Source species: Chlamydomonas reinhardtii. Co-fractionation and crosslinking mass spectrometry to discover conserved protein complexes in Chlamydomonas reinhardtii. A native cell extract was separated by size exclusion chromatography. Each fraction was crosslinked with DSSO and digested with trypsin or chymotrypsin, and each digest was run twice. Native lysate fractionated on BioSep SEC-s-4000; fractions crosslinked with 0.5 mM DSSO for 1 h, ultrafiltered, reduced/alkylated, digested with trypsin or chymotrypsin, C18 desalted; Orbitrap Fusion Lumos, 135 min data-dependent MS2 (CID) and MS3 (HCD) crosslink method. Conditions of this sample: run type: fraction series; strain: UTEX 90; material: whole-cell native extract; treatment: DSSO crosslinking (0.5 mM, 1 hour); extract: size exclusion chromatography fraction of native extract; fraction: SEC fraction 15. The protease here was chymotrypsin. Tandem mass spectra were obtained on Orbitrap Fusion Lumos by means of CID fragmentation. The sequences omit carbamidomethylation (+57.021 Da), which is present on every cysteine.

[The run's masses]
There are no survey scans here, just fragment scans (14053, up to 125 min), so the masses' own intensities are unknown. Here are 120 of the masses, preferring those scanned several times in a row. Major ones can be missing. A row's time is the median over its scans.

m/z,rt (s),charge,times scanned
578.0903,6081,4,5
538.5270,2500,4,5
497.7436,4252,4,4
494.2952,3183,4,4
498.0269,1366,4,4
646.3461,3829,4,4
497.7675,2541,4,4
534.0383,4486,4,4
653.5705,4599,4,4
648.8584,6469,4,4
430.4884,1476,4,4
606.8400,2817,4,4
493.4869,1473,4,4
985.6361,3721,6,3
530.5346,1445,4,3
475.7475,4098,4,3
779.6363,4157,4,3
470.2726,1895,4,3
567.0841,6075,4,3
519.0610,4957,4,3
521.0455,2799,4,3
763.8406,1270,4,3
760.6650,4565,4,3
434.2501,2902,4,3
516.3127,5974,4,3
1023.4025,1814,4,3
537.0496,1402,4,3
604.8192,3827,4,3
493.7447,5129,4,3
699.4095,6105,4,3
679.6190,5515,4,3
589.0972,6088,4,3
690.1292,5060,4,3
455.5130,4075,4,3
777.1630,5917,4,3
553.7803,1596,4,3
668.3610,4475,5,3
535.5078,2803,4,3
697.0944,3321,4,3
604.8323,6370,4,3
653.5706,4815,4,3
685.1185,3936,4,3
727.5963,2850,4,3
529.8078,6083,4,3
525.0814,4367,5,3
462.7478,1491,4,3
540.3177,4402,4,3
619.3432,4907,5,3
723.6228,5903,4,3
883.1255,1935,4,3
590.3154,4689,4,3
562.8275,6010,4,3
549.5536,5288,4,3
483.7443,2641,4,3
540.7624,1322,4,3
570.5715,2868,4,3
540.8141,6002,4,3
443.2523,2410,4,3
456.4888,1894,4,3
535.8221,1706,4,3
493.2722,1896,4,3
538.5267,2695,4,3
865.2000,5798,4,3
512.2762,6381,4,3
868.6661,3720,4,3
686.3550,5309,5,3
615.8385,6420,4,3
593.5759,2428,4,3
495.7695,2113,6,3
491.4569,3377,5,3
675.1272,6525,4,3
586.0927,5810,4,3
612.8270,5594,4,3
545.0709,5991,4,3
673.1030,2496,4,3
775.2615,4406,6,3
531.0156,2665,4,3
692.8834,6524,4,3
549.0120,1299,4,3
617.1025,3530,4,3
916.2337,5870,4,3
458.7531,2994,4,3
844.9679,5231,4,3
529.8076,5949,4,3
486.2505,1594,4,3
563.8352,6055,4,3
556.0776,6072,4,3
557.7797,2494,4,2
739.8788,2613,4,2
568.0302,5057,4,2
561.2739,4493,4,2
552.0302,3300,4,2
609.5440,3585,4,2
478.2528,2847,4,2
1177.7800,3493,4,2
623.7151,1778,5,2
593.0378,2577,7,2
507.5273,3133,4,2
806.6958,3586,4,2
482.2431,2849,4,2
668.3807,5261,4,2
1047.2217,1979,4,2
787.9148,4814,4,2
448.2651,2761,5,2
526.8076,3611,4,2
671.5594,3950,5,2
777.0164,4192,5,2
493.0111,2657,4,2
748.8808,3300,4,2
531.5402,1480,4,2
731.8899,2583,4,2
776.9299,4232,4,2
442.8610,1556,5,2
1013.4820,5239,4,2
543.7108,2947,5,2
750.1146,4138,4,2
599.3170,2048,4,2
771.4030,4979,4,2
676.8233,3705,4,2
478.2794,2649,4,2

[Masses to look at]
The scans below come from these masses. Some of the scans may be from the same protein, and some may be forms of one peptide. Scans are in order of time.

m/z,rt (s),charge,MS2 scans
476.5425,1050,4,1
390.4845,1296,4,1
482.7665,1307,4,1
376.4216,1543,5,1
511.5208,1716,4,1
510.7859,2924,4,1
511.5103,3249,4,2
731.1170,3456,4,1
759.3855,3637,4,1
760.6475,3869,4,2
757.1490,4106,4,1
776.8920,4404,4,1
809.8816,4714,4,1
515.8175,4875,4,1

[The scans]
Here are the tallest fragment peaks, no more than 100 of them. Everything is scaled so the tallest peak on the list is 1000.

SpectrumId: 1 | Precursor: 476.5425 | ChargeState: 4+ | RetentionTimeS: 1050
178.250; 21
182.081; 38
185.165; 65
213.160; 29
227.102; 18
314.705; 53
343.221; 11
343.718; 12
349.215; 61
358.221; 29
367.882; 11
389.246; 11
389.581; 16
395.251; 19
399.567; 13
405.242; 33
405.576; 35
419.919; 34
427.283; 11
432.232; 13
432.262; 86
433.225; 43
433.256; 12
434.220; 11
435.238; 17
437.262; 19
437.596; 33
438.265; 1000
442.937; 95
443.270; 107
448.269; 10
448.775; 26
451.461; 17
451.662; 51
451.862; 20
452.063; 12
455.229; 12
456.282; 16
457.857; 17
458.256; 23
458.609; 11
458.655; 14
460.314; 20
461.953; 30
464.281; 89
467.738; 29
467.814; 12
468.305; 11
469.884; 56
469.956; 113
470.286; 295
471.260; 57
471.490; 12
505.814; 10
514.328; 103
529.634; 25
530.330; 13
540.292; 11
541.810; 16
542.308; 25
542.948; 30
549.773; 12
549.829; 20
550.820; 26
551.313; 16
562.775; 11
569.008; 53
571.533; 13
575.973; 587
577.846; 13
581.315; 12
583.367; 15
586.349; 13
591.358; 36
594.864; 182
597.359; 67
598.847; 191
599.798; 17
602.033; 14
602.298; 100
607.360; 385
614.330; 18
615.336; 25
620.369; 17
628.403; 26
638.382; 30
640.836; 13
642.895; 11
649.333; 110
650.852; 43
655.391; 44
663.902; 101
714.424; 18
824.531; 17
Proposed sequence: VVARKGPPPASKSPAISKL
ID confidence: 0.90
Close rivals: none
From: TFIIS N-terminal domain-containing protein (CHLRE_10g441000v5, A0A2K3DAI6)
Annotation:
y6^2	314.705
y7-H2O^2	349.215
y7^2	358.221
b9-NH3^2	443.270
y4	460.314
y5-NH3	514.328
y11^2	549.829
y17^3	569.008
b12-NH3^2	586.349
b18^3	591.358
b12^2	594.864
y18^3	602.033
y6	628.403
b13^2	638.382

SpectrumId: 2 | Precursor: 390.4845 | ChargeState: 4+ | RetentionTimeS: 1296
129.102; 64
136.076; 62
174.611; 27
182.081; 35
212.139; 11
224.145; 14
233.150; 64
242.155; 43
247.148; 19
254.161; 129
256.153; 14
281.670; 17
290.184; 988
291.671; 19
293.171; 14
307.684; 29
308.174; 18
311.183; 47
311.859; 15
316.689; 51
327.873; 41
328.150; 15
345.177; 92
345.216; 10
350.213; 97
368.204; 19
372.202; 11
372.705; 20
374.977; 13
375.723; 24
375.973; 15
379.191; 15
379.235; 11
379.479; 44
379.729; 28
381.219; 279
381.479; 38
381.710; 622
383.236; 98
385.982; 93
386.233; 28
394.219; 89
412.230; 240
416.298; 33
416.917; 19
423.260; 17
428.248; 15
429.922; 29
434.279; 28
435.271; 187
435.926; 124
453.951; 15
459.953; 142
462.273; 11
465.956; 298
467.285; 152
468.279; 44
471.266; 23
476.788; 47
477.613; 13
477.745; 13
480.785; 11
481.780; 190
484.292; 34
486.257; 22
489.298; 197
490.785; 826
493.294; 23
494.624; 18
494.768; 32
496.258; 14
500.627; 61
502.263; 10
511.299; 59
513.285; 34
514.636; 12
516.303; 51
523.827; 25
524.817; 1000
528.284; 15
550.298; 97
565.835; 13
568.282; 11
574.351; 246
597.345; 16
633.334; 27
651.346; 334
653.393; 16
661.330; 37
Proposed sequence: RPGTVALREIRKY
ID confidence: 0.99
Close rivals: none
From: Histone H3 type 3 (ch3-IV, P50564) (or a close relative)
Annotation:
immonium Y	136.076
y1	182.081
b5-H2O^2	247.148
b2	254.161
b5^2	256.153
y4-NH3^2	281.670
y4^2	290.184
b6^2	291.671
b3-H2O	293.171
b3	311.183
y8^3	350.213
y9^3	383.236
precursor-H2O^4	385.982
precursor-NH3^4	386.233
b4-H2O	394.219
b4	412.230
y10^3	416.917
y11^3	435.926
b12^3	459.953
y12^3	468.279
y7-NH3^2	480.785
b9-H2O^2	481.780
y7^2	489.298
b9^2	490.785
b5	511.299
y8-NH3^2	516.303
y8^2	524.817
y9-NH3^2	565.835
y9^2	574.351

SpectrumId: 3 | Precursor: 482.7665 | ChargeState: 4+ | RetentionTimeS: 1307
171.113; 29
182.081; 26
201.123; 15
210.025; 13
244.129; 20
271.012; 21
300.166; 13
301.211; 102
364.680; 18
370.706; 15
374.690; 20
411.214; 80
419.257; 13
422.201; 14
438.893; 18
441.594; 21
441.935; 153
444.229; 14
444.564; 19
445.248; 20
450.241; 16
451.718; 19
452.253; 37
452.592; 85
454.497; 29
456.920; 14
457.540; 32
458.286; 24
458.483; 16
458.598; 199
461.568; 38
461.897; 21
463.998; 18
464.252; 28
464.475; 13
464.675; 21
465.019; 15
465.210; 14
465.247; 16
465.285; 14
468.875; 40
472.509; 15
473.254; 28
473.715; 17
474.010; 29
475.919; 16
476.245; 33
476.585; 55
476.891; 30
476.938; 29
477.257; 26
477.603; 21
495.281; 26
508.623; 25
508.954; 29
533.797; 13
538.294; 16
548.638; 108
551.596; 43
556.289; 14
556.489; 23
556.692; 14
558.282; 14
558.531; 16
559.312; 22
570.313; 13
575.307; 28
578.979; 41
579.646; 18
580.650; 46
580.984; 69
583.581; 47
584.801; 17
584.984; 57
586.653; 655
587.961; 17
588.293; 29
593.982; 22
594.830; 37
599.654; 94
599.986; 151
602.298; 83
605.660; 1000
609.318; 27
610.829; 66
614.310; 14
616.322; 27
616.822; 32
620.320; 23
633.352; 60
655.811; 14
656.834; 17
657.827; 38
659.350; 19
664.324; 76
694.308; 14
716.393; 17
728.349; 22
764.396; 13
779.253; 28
Proposed sequence: LGNGRLEAQCIDGKKRL
ID confidence: 0.99
Close rivals: none
From: Uncharacterized protein (CHLRE_02g103550v5, A8I4H4)
Annotation:
b2	171.113
y5^2	301.211
b7^2	370.706
y16^4	454.497
y8^2	495.281
y14^3	548.638
y9^2	559.312
y15^3	586.653
y10^2	594.830
b16^3	599.654
b16^3 iso1	599.986
y16^3	605.660
b12-NH3^2	655.811
y11^2	659.350
b12^2	664.324

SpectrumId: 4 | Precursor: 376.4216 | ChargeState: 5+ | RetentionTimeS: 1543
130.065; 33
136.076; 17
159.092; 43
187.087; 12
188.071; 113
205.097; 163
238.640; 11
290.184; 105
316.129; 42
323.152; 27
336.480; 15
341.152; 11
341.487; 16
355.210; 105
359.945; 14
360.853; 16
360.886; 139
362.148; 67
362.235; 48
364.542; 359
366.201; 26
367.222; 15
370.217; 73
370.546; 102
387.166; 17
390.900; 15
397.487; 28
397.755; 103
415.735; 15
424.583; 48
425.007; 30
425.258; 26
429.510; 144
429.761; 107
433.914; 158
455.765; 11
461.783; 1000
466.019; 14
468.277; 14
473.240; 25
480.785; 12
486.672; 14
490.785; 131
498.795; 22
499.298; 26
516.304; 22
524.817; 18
Proposed sequence: RYRPGTVALREIRKY
ID confidence: 0.40
Close rivals: none
From: Histone H3 type 3 (ch3-IV, P50564) (or a close relative), if the peptide is right
Annotation:
immonium Y	136.076
b3^2	238.640
y4^2	290.184
b6^2	366.201
b10^3	390.900
b7^2	415.735
b11^3	433.914
y12^3	468.277
y7-NH3^2	480.785
b9-H2O^2	498.795
b9-H2O^2 iso1	499.298
y8-NH3^2	516.304
y8^2	524.817

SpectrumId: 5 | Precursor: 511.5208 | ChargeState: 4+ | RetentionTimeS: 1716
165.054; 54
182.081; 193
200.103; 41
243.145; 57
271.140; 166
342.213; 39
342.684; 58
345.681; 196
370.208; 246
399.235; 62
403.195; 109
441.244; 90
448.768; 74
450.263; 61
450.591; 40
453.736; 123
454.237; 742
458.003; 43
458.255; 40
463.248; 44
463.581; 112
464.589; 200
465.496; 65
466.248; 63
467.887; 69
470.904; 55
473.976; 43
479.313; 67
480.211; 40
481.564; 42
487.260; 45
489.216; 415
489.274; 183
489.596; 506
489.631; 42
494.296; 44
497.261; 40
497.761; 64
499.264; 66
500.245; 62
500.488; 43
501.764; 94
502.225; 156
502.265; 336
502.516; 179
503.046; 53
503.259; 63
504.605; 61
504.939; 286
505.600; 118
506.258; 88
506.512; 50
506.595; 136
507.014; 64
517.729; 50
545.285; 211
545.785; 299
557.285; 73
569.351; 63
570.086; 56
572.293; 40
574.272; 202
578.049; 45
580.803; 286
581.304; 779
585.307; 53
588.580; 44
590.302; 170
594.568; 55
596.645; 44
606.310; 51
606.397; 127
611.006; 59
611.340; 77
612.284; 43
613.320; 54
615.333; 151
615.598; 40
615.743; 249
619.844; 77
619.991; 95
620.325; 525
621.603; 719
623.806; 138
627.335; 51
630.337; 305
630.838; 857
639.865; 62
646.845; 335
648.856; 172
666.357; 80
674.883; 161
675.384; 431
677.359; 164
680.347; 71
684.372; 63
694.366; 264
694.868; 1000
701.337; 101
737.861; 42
Proposed sequence: NARVKDIVLNDDGSVKHY
ID confidence: 0.90
Close rivals: none
From: Phytoene dehydrogenase (PDS, Q6J213)
Annotation:
y1	182.081
y6^2	345.681
b7^2	399.235
y7^2	403.195
b8^2	448.768
precursor-H2O^4	507.014
y9^2	517.729
b5	569.351
y10^2	574.272
b11^2	619.844
y16^3	619.991
y11^2	623.806
b12^2	677.359
y12^2	680.347
b6	684.372
y13^2	737.861

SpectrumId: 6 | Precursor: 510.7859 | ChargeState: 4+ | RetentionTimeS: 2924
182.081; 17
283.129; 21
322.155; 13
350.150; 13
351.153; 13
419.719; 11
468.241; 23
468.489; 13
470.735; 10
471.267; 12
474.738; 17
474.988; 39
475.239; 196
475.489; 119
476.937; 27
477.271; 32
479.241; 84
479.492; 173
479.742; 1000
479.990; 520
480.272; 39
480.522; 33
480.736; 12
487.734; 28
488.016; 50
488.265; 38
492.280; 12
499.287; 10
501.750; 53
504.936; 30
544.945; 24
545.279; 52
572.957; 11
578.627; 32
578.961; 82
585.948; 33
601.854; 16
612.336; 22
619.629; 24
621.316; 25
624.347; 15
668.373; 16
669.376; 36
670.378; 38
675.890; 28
Proposed sequence: GLKPTDPEELKTLQTKEL
ID confidence: 0.60
Close rivals: none
From: Light-harvesting complex stress-related protein 1, chloroplastic (LHCSR1, P93664), if the peptide is right
Annotation:
b8^2	419.719
b9-H2O^2	475.239
y12^3	476.937
y12^3 iso1	477.271
y10^2	601.854
b6	612.336

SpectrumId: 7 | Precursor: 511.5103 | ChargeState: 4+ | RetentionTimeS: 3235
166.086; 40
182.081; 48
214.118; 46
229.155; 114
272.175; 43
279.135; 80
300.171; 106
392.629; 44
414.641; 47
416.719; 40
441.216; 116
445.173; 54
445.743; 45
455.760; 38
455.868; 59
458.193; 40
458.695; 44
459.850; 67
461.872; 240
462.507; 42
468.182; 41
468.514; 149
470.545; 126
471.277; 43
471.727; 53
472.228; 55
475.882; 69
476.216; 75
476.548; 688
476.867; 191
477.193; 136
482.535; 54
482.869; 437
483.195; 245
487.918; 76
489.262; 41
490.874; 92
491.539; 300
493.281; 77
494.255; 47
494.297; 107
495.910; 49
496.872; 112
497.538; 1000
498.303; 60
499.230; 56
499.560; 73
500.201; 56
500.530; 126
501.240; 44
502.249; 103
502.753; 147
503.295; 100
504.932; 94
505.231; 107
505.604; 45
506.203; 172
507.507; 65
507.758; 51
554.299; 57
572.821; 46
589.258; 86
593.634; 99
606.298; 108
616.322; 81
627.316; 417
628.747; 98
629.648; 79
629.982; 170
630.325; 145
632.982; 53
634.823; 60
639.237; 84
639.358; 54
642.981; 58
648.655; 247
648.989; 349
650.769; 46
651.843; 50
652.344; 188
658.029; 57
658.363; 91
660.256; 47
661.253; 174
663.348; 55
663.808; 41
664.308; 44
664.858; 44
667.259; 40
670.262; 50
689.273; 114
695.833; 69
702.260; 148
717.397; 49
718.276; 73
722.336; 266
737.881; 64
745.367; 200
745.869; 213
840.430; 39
Proposed sequence: VGLRDYQDEKADVIMKY
ID confidence: 0.90
Close rivals: none
From: Uncharacterized protein (CHLRE_02g103550v5, A8I4H4)
Annotation:
y1	182.081
b7^2	416.719
y3	441.216
y4	554.299
y10^2	606.298
y15^3	629.648
y15^3 iso1	629.982
y16^3	648.655
y16^3 iso1	648.989
b12^2	695.833
b13^2	745.367
b13^2 iso1	745.869

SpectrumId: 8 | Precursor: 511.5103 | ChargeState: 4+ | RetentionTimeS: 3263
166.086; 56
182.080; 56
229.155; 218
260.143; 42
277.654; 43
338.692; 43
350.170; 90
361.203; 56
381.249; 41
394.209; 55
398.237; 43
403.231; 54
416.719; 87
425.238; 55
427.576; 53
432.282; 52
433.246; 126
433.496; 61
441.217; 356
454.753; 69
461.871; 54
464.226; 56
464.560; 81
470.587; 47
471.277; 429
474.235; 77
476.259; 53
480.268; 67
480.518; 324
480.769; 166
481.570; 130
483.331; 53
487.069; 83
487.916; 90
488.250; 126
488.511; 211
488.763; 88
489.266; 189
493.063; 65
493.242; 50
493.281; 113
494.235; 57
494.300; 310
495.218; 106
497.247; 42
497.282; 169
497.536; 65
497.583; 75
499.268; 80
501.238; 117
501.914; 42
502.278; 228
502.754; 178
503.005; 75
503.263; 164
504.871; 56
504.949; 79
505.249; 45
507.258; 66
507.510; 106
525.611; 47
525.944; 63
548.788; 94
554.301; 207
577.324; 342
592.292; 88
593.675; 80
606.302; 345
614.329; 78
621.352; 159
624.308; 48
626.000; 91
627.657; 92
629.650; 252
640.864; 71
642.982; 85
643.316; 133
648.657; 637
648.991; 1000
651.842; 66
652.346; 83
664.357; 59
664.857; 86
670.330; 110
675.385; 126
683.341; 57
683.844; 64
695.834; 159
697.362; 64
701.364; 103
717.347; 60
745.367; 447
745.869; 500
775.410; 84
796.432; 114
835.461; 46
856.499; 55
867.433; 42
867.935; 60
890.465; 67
Same precursor as scan 7 and at about the same time. The peaks in common include that scan's b12^2, b13^2, y1, y3, y4, y10^2, y15^3 and y16^3.
Proposed sequence: VGLRDYQDEKADVIMKY
ID confidence: 0.99
Close rivals: none
From: Uncharacterized protein (CHLRE_02g103550v5, A8I4H4)
Annotation:
y1	182.080
y4^2	277.654
b7^2	416.719
y3	441.217
b12^3	464.226
b12^3 iso1	464.560
b8^2	474.235
b13^3	497.247
b13^3 iso1	497.583
precursor-NH3^4	507.258
precursor-NH3^4 iso1	507.510
y9^2	548.788
y4	554.301
y10^2	606.302
y15^3	629.650
y16^3	648.657
y16^3 iso1	648.991
y11^2	670.330
b12^2	695.834
b13^2	745.367
b13^2 iso1	745.869
b15^2	867.433
b15^2 iso1	867.935

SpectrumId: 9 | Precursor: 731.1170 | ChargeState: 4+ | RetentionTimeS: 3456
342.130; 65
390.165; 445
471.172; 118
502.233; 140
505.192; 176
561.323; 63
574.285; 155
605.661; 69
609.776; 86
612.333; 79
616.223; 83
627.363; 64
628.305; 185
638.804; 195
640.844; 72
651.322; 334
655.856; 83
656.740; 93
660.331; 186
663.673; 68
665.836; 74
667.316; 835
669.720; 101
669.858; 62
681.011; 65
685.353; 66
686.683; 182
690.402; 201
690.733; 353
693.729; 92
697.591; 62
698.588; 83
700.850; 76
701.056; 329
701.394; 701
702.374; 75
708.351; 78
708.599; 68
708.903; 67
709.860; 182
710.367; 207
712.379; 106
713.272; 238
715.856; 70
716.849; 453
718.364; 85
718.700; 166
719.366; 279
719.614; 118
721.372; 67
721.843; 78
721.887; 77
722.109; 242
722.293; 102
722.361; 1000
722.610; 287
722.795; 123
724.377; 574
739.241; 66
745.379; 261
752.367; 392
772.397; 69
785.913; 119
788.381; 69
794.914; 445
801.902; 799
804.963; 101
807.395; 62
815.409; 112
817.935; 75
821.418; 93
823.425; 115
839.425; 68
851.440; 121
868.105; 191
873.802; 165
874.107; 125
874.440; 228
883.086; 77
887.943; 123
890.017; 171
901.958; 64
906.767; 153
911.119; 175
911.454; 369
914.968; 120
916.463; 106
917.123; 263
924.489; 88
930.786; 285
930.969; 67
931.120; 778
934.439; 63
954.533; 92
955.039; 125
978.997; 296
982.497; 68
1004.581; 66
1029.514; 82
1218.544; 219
Proposed sequence: ATESAEKPTFGTVVAVGEGREDEETKAL
ID confidence: 0.99
Close rivals: none
From: 20 kDa chaperonin, chloroplastic (CHLRE_08g358562v5, A0A2K3DG79)
Annotation:
y5	561.323
y10^2	574.285
y11^2	638.804
b13-H2O^2	651.322
b13^2	660.331
y12^2	667.316
b14-H2O^2	700.850
b14^2	709.860
b14^2 iso1	710.367
y13^2	716.849
b15^2	745.379
y14^2	752.367
b16-H2O^2	785.913
b16^2	794.914
y15^2	801.902
y23^3	821.418
b17^2	823.425
y16^2	851.440
y25^3	874.107
y25^3 iso1	874.440
b18^2	887.943
y17^2	901.958
b19^2	916.463
y26^3	917.123
b27^3	930.786
b27^3 iso1	931.120
y8	934.439

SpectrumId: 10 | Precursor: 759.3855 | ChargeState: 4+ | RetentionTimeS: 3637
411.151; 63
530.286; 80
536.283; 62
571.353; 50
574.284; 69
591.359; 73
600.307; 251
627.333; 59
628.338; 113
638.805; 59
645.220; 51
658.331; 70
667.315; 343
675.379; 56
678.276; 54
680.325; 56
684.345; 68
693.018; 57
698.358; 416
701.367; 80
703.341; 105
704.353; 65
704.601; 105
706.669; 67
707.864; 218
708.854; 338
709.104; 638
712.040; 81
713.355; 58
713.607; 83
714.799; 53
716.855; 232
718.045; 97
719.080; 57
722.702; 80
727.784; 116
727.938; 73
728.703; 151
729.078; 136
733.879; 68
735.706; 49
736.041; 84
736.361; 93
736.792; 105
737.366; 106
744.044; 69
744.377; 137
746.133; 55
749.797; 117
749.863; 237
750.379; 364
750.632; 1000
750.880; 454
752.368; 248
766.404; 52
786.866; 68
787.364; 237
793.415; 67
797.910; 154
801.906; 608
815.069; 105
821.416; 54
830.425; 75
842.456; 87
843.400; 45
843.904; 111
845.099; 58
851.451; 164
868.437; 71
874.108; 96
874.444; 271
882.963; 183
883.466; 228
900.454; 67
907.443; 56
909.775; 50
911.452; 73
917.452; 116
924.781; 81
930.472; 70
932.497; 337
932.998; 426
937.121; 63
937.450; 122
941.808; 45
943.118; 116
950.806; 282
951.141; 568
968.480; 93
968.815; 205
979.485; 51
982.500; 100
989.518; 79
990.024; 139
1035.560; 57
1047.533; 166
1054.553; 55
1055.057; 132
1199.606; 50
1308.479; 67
Compared with scan 9, the neutral mass is about 113.07 Da heavier. Shared peaks include scan 9's y10^2, y11^2, y12^2, y14^2, y23^3 and y25^3. Moved by the same mass, divided by the ion's charge: scan 9's b14^2 to 766.404 (b15^2 here), b16^2 to 851.451 (b17^2 here), b27^3 to 968.480 (b28^3 here).
Proposed sequence: LATESAEKPTFGTVVAVGEGREDEETKAL
ID confidence: 0.99
Close rivals: none
From: 20 kDa chaperonin, chloroplastic (CHLRE_08g358562v5, A0A2K3DG79)
Annotation:
y10^2	574.284
y11^2	638.805
b13-H2O^2	658.331
y12^2	667.315
b14-H2O^2	707.864
y27^4	713.355
y27^4 iso1	713.607
y21^3	735.706
y21^3 iso1	736.041
b22^3	744.044
b22^3 iso1	744.377
y14^2	752.368
b15^2	766.404
b16-NH3^2	793.415
y23^3	821.416
b8	830.425
b17-H2O^2	842.456
y24^3	845.099
b17^2	851.451
y25^3	874.108
y25^3 iso1	874.444
y18^2	930.472
y27^3	950.806
y27^3 iso1	951.141
b28^3	968.480
b28^3 iso1	968.815

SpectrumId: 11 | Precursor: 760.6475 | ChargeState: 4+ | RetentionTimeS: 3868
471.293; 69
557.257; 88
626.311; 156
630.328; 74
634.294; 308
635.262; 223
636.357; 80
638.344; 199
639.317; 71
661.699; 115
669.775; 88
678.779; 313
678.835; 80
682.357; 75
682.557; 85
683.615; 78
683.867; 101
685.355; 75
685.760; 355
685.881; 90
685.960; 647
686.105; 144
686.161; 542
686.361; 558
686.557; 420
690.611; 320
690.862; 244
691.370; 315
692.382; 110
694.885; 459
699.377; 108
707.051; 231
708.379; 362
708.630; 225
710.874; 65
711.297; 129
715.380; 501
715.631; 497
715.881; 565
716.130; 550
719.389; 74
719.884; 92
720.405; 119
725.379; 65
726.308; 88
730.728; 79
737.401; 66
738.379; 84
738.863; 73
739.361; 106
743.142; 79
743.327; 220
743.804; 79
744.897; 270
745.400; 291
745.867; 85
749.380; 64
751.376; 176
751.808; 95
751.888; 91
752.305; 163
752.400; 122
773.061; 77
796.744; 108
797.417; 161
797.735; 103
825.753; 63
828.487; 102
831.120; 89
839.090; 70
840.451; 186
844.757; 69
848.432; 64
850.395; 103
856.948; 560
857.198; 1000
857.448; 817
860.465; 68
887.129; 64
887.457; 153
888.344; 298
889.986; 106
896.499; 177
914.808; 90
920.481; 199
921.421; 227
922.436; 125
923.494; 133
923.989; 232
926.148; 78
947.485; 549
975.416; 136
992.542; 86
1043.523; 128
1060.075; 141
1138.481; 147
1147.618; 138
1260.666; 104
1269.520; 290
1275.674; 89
Proposed sequence: AKSM(+15.99)DTSLAPDKVELATISRDAASGKVVY
ID confidence: 0.90
Close rivals: none
From: Proteasome subunit alpha type (CHLRE_10g418100v5, A8ID63)
Annotation:
y18^3	636.357
y13^2	683.867
y20^3	707.051
y14-NH3^2	710.874
y14^2	719.389
y21^3	730.728
b21^3	749.380
b22^3	773.061
b23^3	796.744
b24^3	825.753
y24^3	831.120
y16^2	840.451
b25^3	844.757
b8	850.395
b26^3	887.457
y17^2	889.986
b27^3	920.481
y27^3	947.485
y20^2	1060.075

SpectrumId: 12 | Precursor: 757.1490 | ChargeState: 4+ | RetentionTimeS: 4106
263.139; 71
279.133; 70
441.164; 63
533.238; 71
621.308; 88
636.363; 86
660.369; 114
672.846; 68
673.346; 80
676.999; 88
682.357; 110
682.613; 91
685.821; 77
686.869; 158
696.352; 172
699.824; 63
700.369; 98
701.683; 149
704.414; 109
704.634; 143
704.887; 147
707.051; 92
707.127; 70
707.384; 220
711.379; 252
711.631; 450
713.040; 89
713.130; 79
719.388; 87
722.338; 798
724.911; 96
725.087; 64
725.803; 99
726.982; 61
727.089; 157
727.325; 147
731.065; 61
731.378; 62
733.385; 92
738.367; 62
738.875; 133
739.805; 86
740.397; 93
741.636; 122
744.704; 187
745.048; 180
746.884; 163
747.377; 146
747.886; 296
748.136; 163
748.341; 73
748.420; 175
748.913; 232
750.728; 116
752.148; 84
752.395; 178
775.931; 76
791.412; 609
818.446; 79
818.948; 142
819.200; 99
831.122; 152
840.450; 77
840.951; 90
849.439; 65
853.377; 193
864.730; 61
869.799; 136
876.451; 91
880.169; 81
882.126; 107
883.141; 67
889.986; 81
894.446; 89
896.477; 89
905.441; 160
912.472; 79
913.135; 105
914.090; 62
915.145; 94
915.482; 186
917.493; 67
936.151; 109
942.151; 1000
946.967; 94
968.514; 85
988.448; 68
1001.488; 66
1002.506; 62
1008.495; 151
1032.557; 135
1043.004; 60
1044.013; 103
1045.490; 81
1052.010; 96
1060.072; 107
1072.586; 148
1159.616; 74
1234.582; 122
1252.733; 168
Proposed sequence: AKSMDTSLAPDKVELATISRDAASGKVVY at M+2
ID confidence: 0.90
Close rivals: none
From: Proteasome subunit alpha type (CHLRE_10g418100v5, A8ID63)
Annotation:
y2-H2O	263.139
b5	533.238
y18^3	636.363
b13^2	672.846
b13^2 iso1	673.346
y20^3	707.051
y20^3 iso1	707.384
y14^2	719.388
precursor-H2O^4	752.148
precursor-NH3^4	752.395
y15^2	775.931
b23^3	791.412
y24^3	831.122
y16^2	840.450
y16^2 iso1	840.951
b26^3	882.126
y17^2	889.986
b9	905.441
y26^3	913.135
b27^3	915.145
b27^3 iso1	915.482
y27^3	942.151
y20^2	1060.072

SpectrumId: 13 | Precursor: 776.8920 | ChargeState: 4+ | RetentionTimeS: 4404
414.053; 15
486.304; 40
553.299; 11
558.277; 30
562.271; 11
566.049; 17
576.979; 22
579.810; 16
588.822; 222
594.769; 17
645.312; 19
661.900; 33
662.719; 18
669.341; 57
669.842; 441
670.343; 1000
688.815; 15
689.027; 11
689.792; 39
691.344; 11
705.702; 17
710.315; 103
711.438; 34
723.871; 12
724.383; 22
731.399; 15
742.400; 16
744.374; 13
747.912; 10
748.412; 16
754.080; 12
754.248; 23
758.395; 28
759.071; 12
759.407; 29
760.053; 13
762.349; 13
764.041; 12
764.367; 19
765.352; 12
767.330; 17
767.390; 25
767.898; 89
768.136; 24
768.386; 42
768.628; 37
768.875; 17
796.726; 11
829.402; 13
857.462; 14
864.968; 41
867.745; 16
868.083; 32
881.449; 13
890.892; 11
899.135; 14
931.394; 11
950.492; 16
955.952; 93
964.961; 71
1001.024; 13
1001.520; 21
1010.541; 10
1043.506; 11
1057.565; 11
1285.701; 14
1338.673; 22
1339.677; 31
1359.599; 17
Proposed sequence: QSGM(+15.99)DSVRNLTGNPIAGVDPHELVDTRPL
ID confidence: 0.90
Close rivals: none
From: Ferredoxin--nitrite reductase, chloroplastic (CHLRE_09g410750v5, A8J4P1)
Annotation:
y4	486.304
internal PIAGVD	553.299
y16^3	576.979
y10^2	588.822
b11-NH3^2	594.769
b13^2	688.815
internal PHELVD	691.344
y13^2	724.383
b16^2	829.402
y24^3	857.462
y16^2	864.968
y18^2	950.492
b19-H2O^2	955.952
b19^2	964.961
y19^2	1001.024
y19^2 iso1	1001.520
y20^2	1057.565
b13-NH3	1359.599

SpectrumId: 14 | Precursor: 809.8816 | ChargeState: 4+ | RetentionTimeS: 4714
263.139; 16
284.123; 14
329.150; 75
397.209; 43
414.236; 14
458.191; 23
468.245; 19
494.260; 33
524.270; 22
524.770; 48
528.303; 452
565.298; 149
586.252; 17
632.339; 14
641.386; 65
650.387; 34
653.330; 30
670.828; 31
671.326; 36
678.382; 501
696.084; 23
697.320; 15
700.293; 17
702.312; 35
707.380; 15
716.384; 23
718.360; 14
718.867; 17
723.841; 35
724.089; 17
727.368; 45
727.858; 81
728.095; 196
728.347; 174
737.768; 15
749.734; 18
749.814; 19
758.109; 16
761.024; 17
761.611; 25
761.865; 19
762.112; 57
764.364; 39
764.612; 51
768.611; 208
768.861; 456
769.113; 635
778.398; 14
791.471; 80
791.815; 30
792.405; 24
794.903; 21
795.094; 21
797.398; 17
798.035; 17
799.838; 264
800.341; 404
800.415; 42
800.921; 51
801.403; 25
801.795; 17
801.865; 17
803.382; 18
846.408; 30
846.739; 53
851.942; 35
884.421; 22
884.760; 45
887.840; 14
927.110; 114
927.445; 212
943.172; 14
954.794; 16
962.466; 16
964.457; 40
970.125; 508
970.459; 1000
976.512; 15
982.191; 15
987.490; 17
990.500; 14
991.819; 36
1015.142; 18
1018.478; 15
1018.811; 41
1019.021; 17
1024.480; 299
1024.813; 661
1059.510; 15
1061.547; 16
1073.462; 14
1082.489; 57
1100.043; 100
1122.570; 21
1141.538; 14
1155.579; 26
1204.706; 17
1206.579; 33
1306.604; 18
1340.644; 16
Proposed sequence: GELPEHIRINDTDVIFEGEDKENQEYF
ID confidence: 0.90
Close rivals: none
From: Uncharacterized protein (CHLRE_02g103550v5, A8I4H4)
Annotation:
y2	329.150
b4	397.209
y3	458.191
y4	586.252
y5	700.293
b22^3	846.408
b22^3 iso1	846.739
b15^2	851.942
b23^3	884.421
b23^3 iso1	884.760
b24^3	927.110
b24^3 iso1	927.445
b25^3	970.125
b25^3 iso1	970.459
b26^3	1024.480
b26^3 iso1	1024.813

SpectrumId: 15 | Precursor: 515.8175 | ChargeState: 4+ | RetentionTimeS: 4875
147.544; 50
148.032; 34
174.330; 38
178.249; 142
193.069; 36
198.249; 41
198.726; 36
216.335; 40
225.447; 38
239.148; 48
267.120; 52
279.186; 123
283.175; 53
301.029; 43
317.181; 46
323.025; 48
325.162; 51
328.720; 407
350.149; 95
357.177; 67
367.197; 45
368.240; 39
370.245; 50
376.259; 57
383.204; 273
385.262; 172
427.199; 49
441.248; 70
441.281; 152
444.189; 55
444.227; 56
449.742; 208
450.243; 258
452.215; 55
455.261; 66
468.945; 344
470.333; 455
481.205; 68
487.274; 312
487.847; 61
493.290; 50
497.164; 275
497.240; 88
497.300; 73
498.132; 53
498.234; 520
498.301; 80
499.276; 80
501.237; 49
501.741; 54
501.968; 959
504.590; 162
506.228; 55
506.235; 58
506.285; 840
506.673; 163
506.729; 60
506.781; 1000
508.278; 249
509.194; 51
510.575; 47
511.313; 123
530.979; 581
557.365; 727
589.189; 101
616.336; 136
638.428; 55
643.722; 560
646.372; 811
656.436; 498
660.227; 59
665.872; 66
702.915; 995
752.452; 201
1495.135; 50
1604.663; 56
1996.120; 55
Proposed sequence: TAGKSIIHVIDGVIVSPKLL
ID confidence: 0.90
Close rivals: none
From: FAS1 domain-containing protein (CHLRE_06g278170v5, A0A2K3DP33)
Annotation:
y5^2	279.186
y6^2	328.720
y7-H2O^2	376.259
y7^2	385.262
b14^3	468.945
y4	470.333
b15^3	501.968
precursor-H2O^4	511.313
b16^3	530.979
y5	557.365
y6-H2O	638.428
b19^3	643.722
b13^2	646.372
y6	656.436
b14^2	702.915
b15^2	752.452

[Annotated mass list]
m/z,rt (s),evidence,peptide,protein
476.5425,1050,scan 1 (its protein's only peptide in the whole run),VVARKGPPPASKSPAISKL,TFIIS N-terminal domain-containing protein (A0A2K3DAI6) (rests on one peptide)
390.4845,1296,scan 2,RPGTVALREIRKY,ch3-IV (or a close relative)
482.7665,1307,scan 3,LGNGRLEAQCIDGKKRL,Uncharacterized protein (A8I4H4)
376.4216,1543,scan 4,RYRPGTVALREIRKY (only a guess),"ch3-IV (or a close relative), if the peptide is right"
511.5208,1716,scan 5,NARVKDIVLNDDGSVKHY,PDS
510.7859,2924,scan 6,GLKPTDPEELKTLQTKEL (uncertain),"LHCSR1, if the peptide is right"
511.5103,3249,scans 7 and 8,VGLRDYQDEKADVIMKY,Uncharacterized protein (A8I4H4)
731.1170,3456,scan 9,ATESAEKPTFGTVVAVGEGREDEETKAL,"20 kDa chaperonin, chloroplastic (A0A2K3DG79)"
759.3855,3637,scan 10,LATESAEKPTFGTVVAVGEGREDEETKAL,"20 kDa chaperonin, chloroplastic (A0A2K3DG79)"
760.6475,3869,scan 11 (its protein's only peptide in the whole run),AKSM(+15.99)DTSLAPDKVELATISRDAASGKVVY,Proteasome subunit alpha type (A8ID63) (rests on one peptide)
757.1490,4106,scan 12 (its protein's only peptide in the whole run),AKSMDTSLAPDKVELATISRDAASGKVVY at M+2,Proteasome subunit alpha type (A8ID63) (rests on one peptide)
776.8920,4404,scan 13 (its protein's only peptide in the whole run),QSGM(+15.99)DSVRNLTGNPIAGVDPHELVDTRPL,"Ferredoxin--nitrite reductase, chloroplastic (A8J4P1) (rests on one peptide)"
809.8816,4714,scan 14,GELPEHIRINDTDVIFEGEDKENQEYF,Uncharacterized protein (A8I4H4)
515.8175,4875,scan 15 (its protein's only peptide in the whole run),TAGKSIIHVIDGVIVSPKLL,FAS1 domain-containing protein (A0A2K3DP33) (rests on one peptide)

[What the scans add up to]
- Scans 3, 7, 8 and 14: 3 peptides of Uncharacterized protein (CHLRE_02g103550v5, A8I4H4). These scans cover residues 42-58, 79-95 and 107-133 of its 141 residues.
- Scans 9 and 10: 2 peptides of 20 kDa chaperonin, chloroplastic (CHLRE_08g358562v5, A0A2K3DG79). These scans cover residues 147-175 of its 216 residues.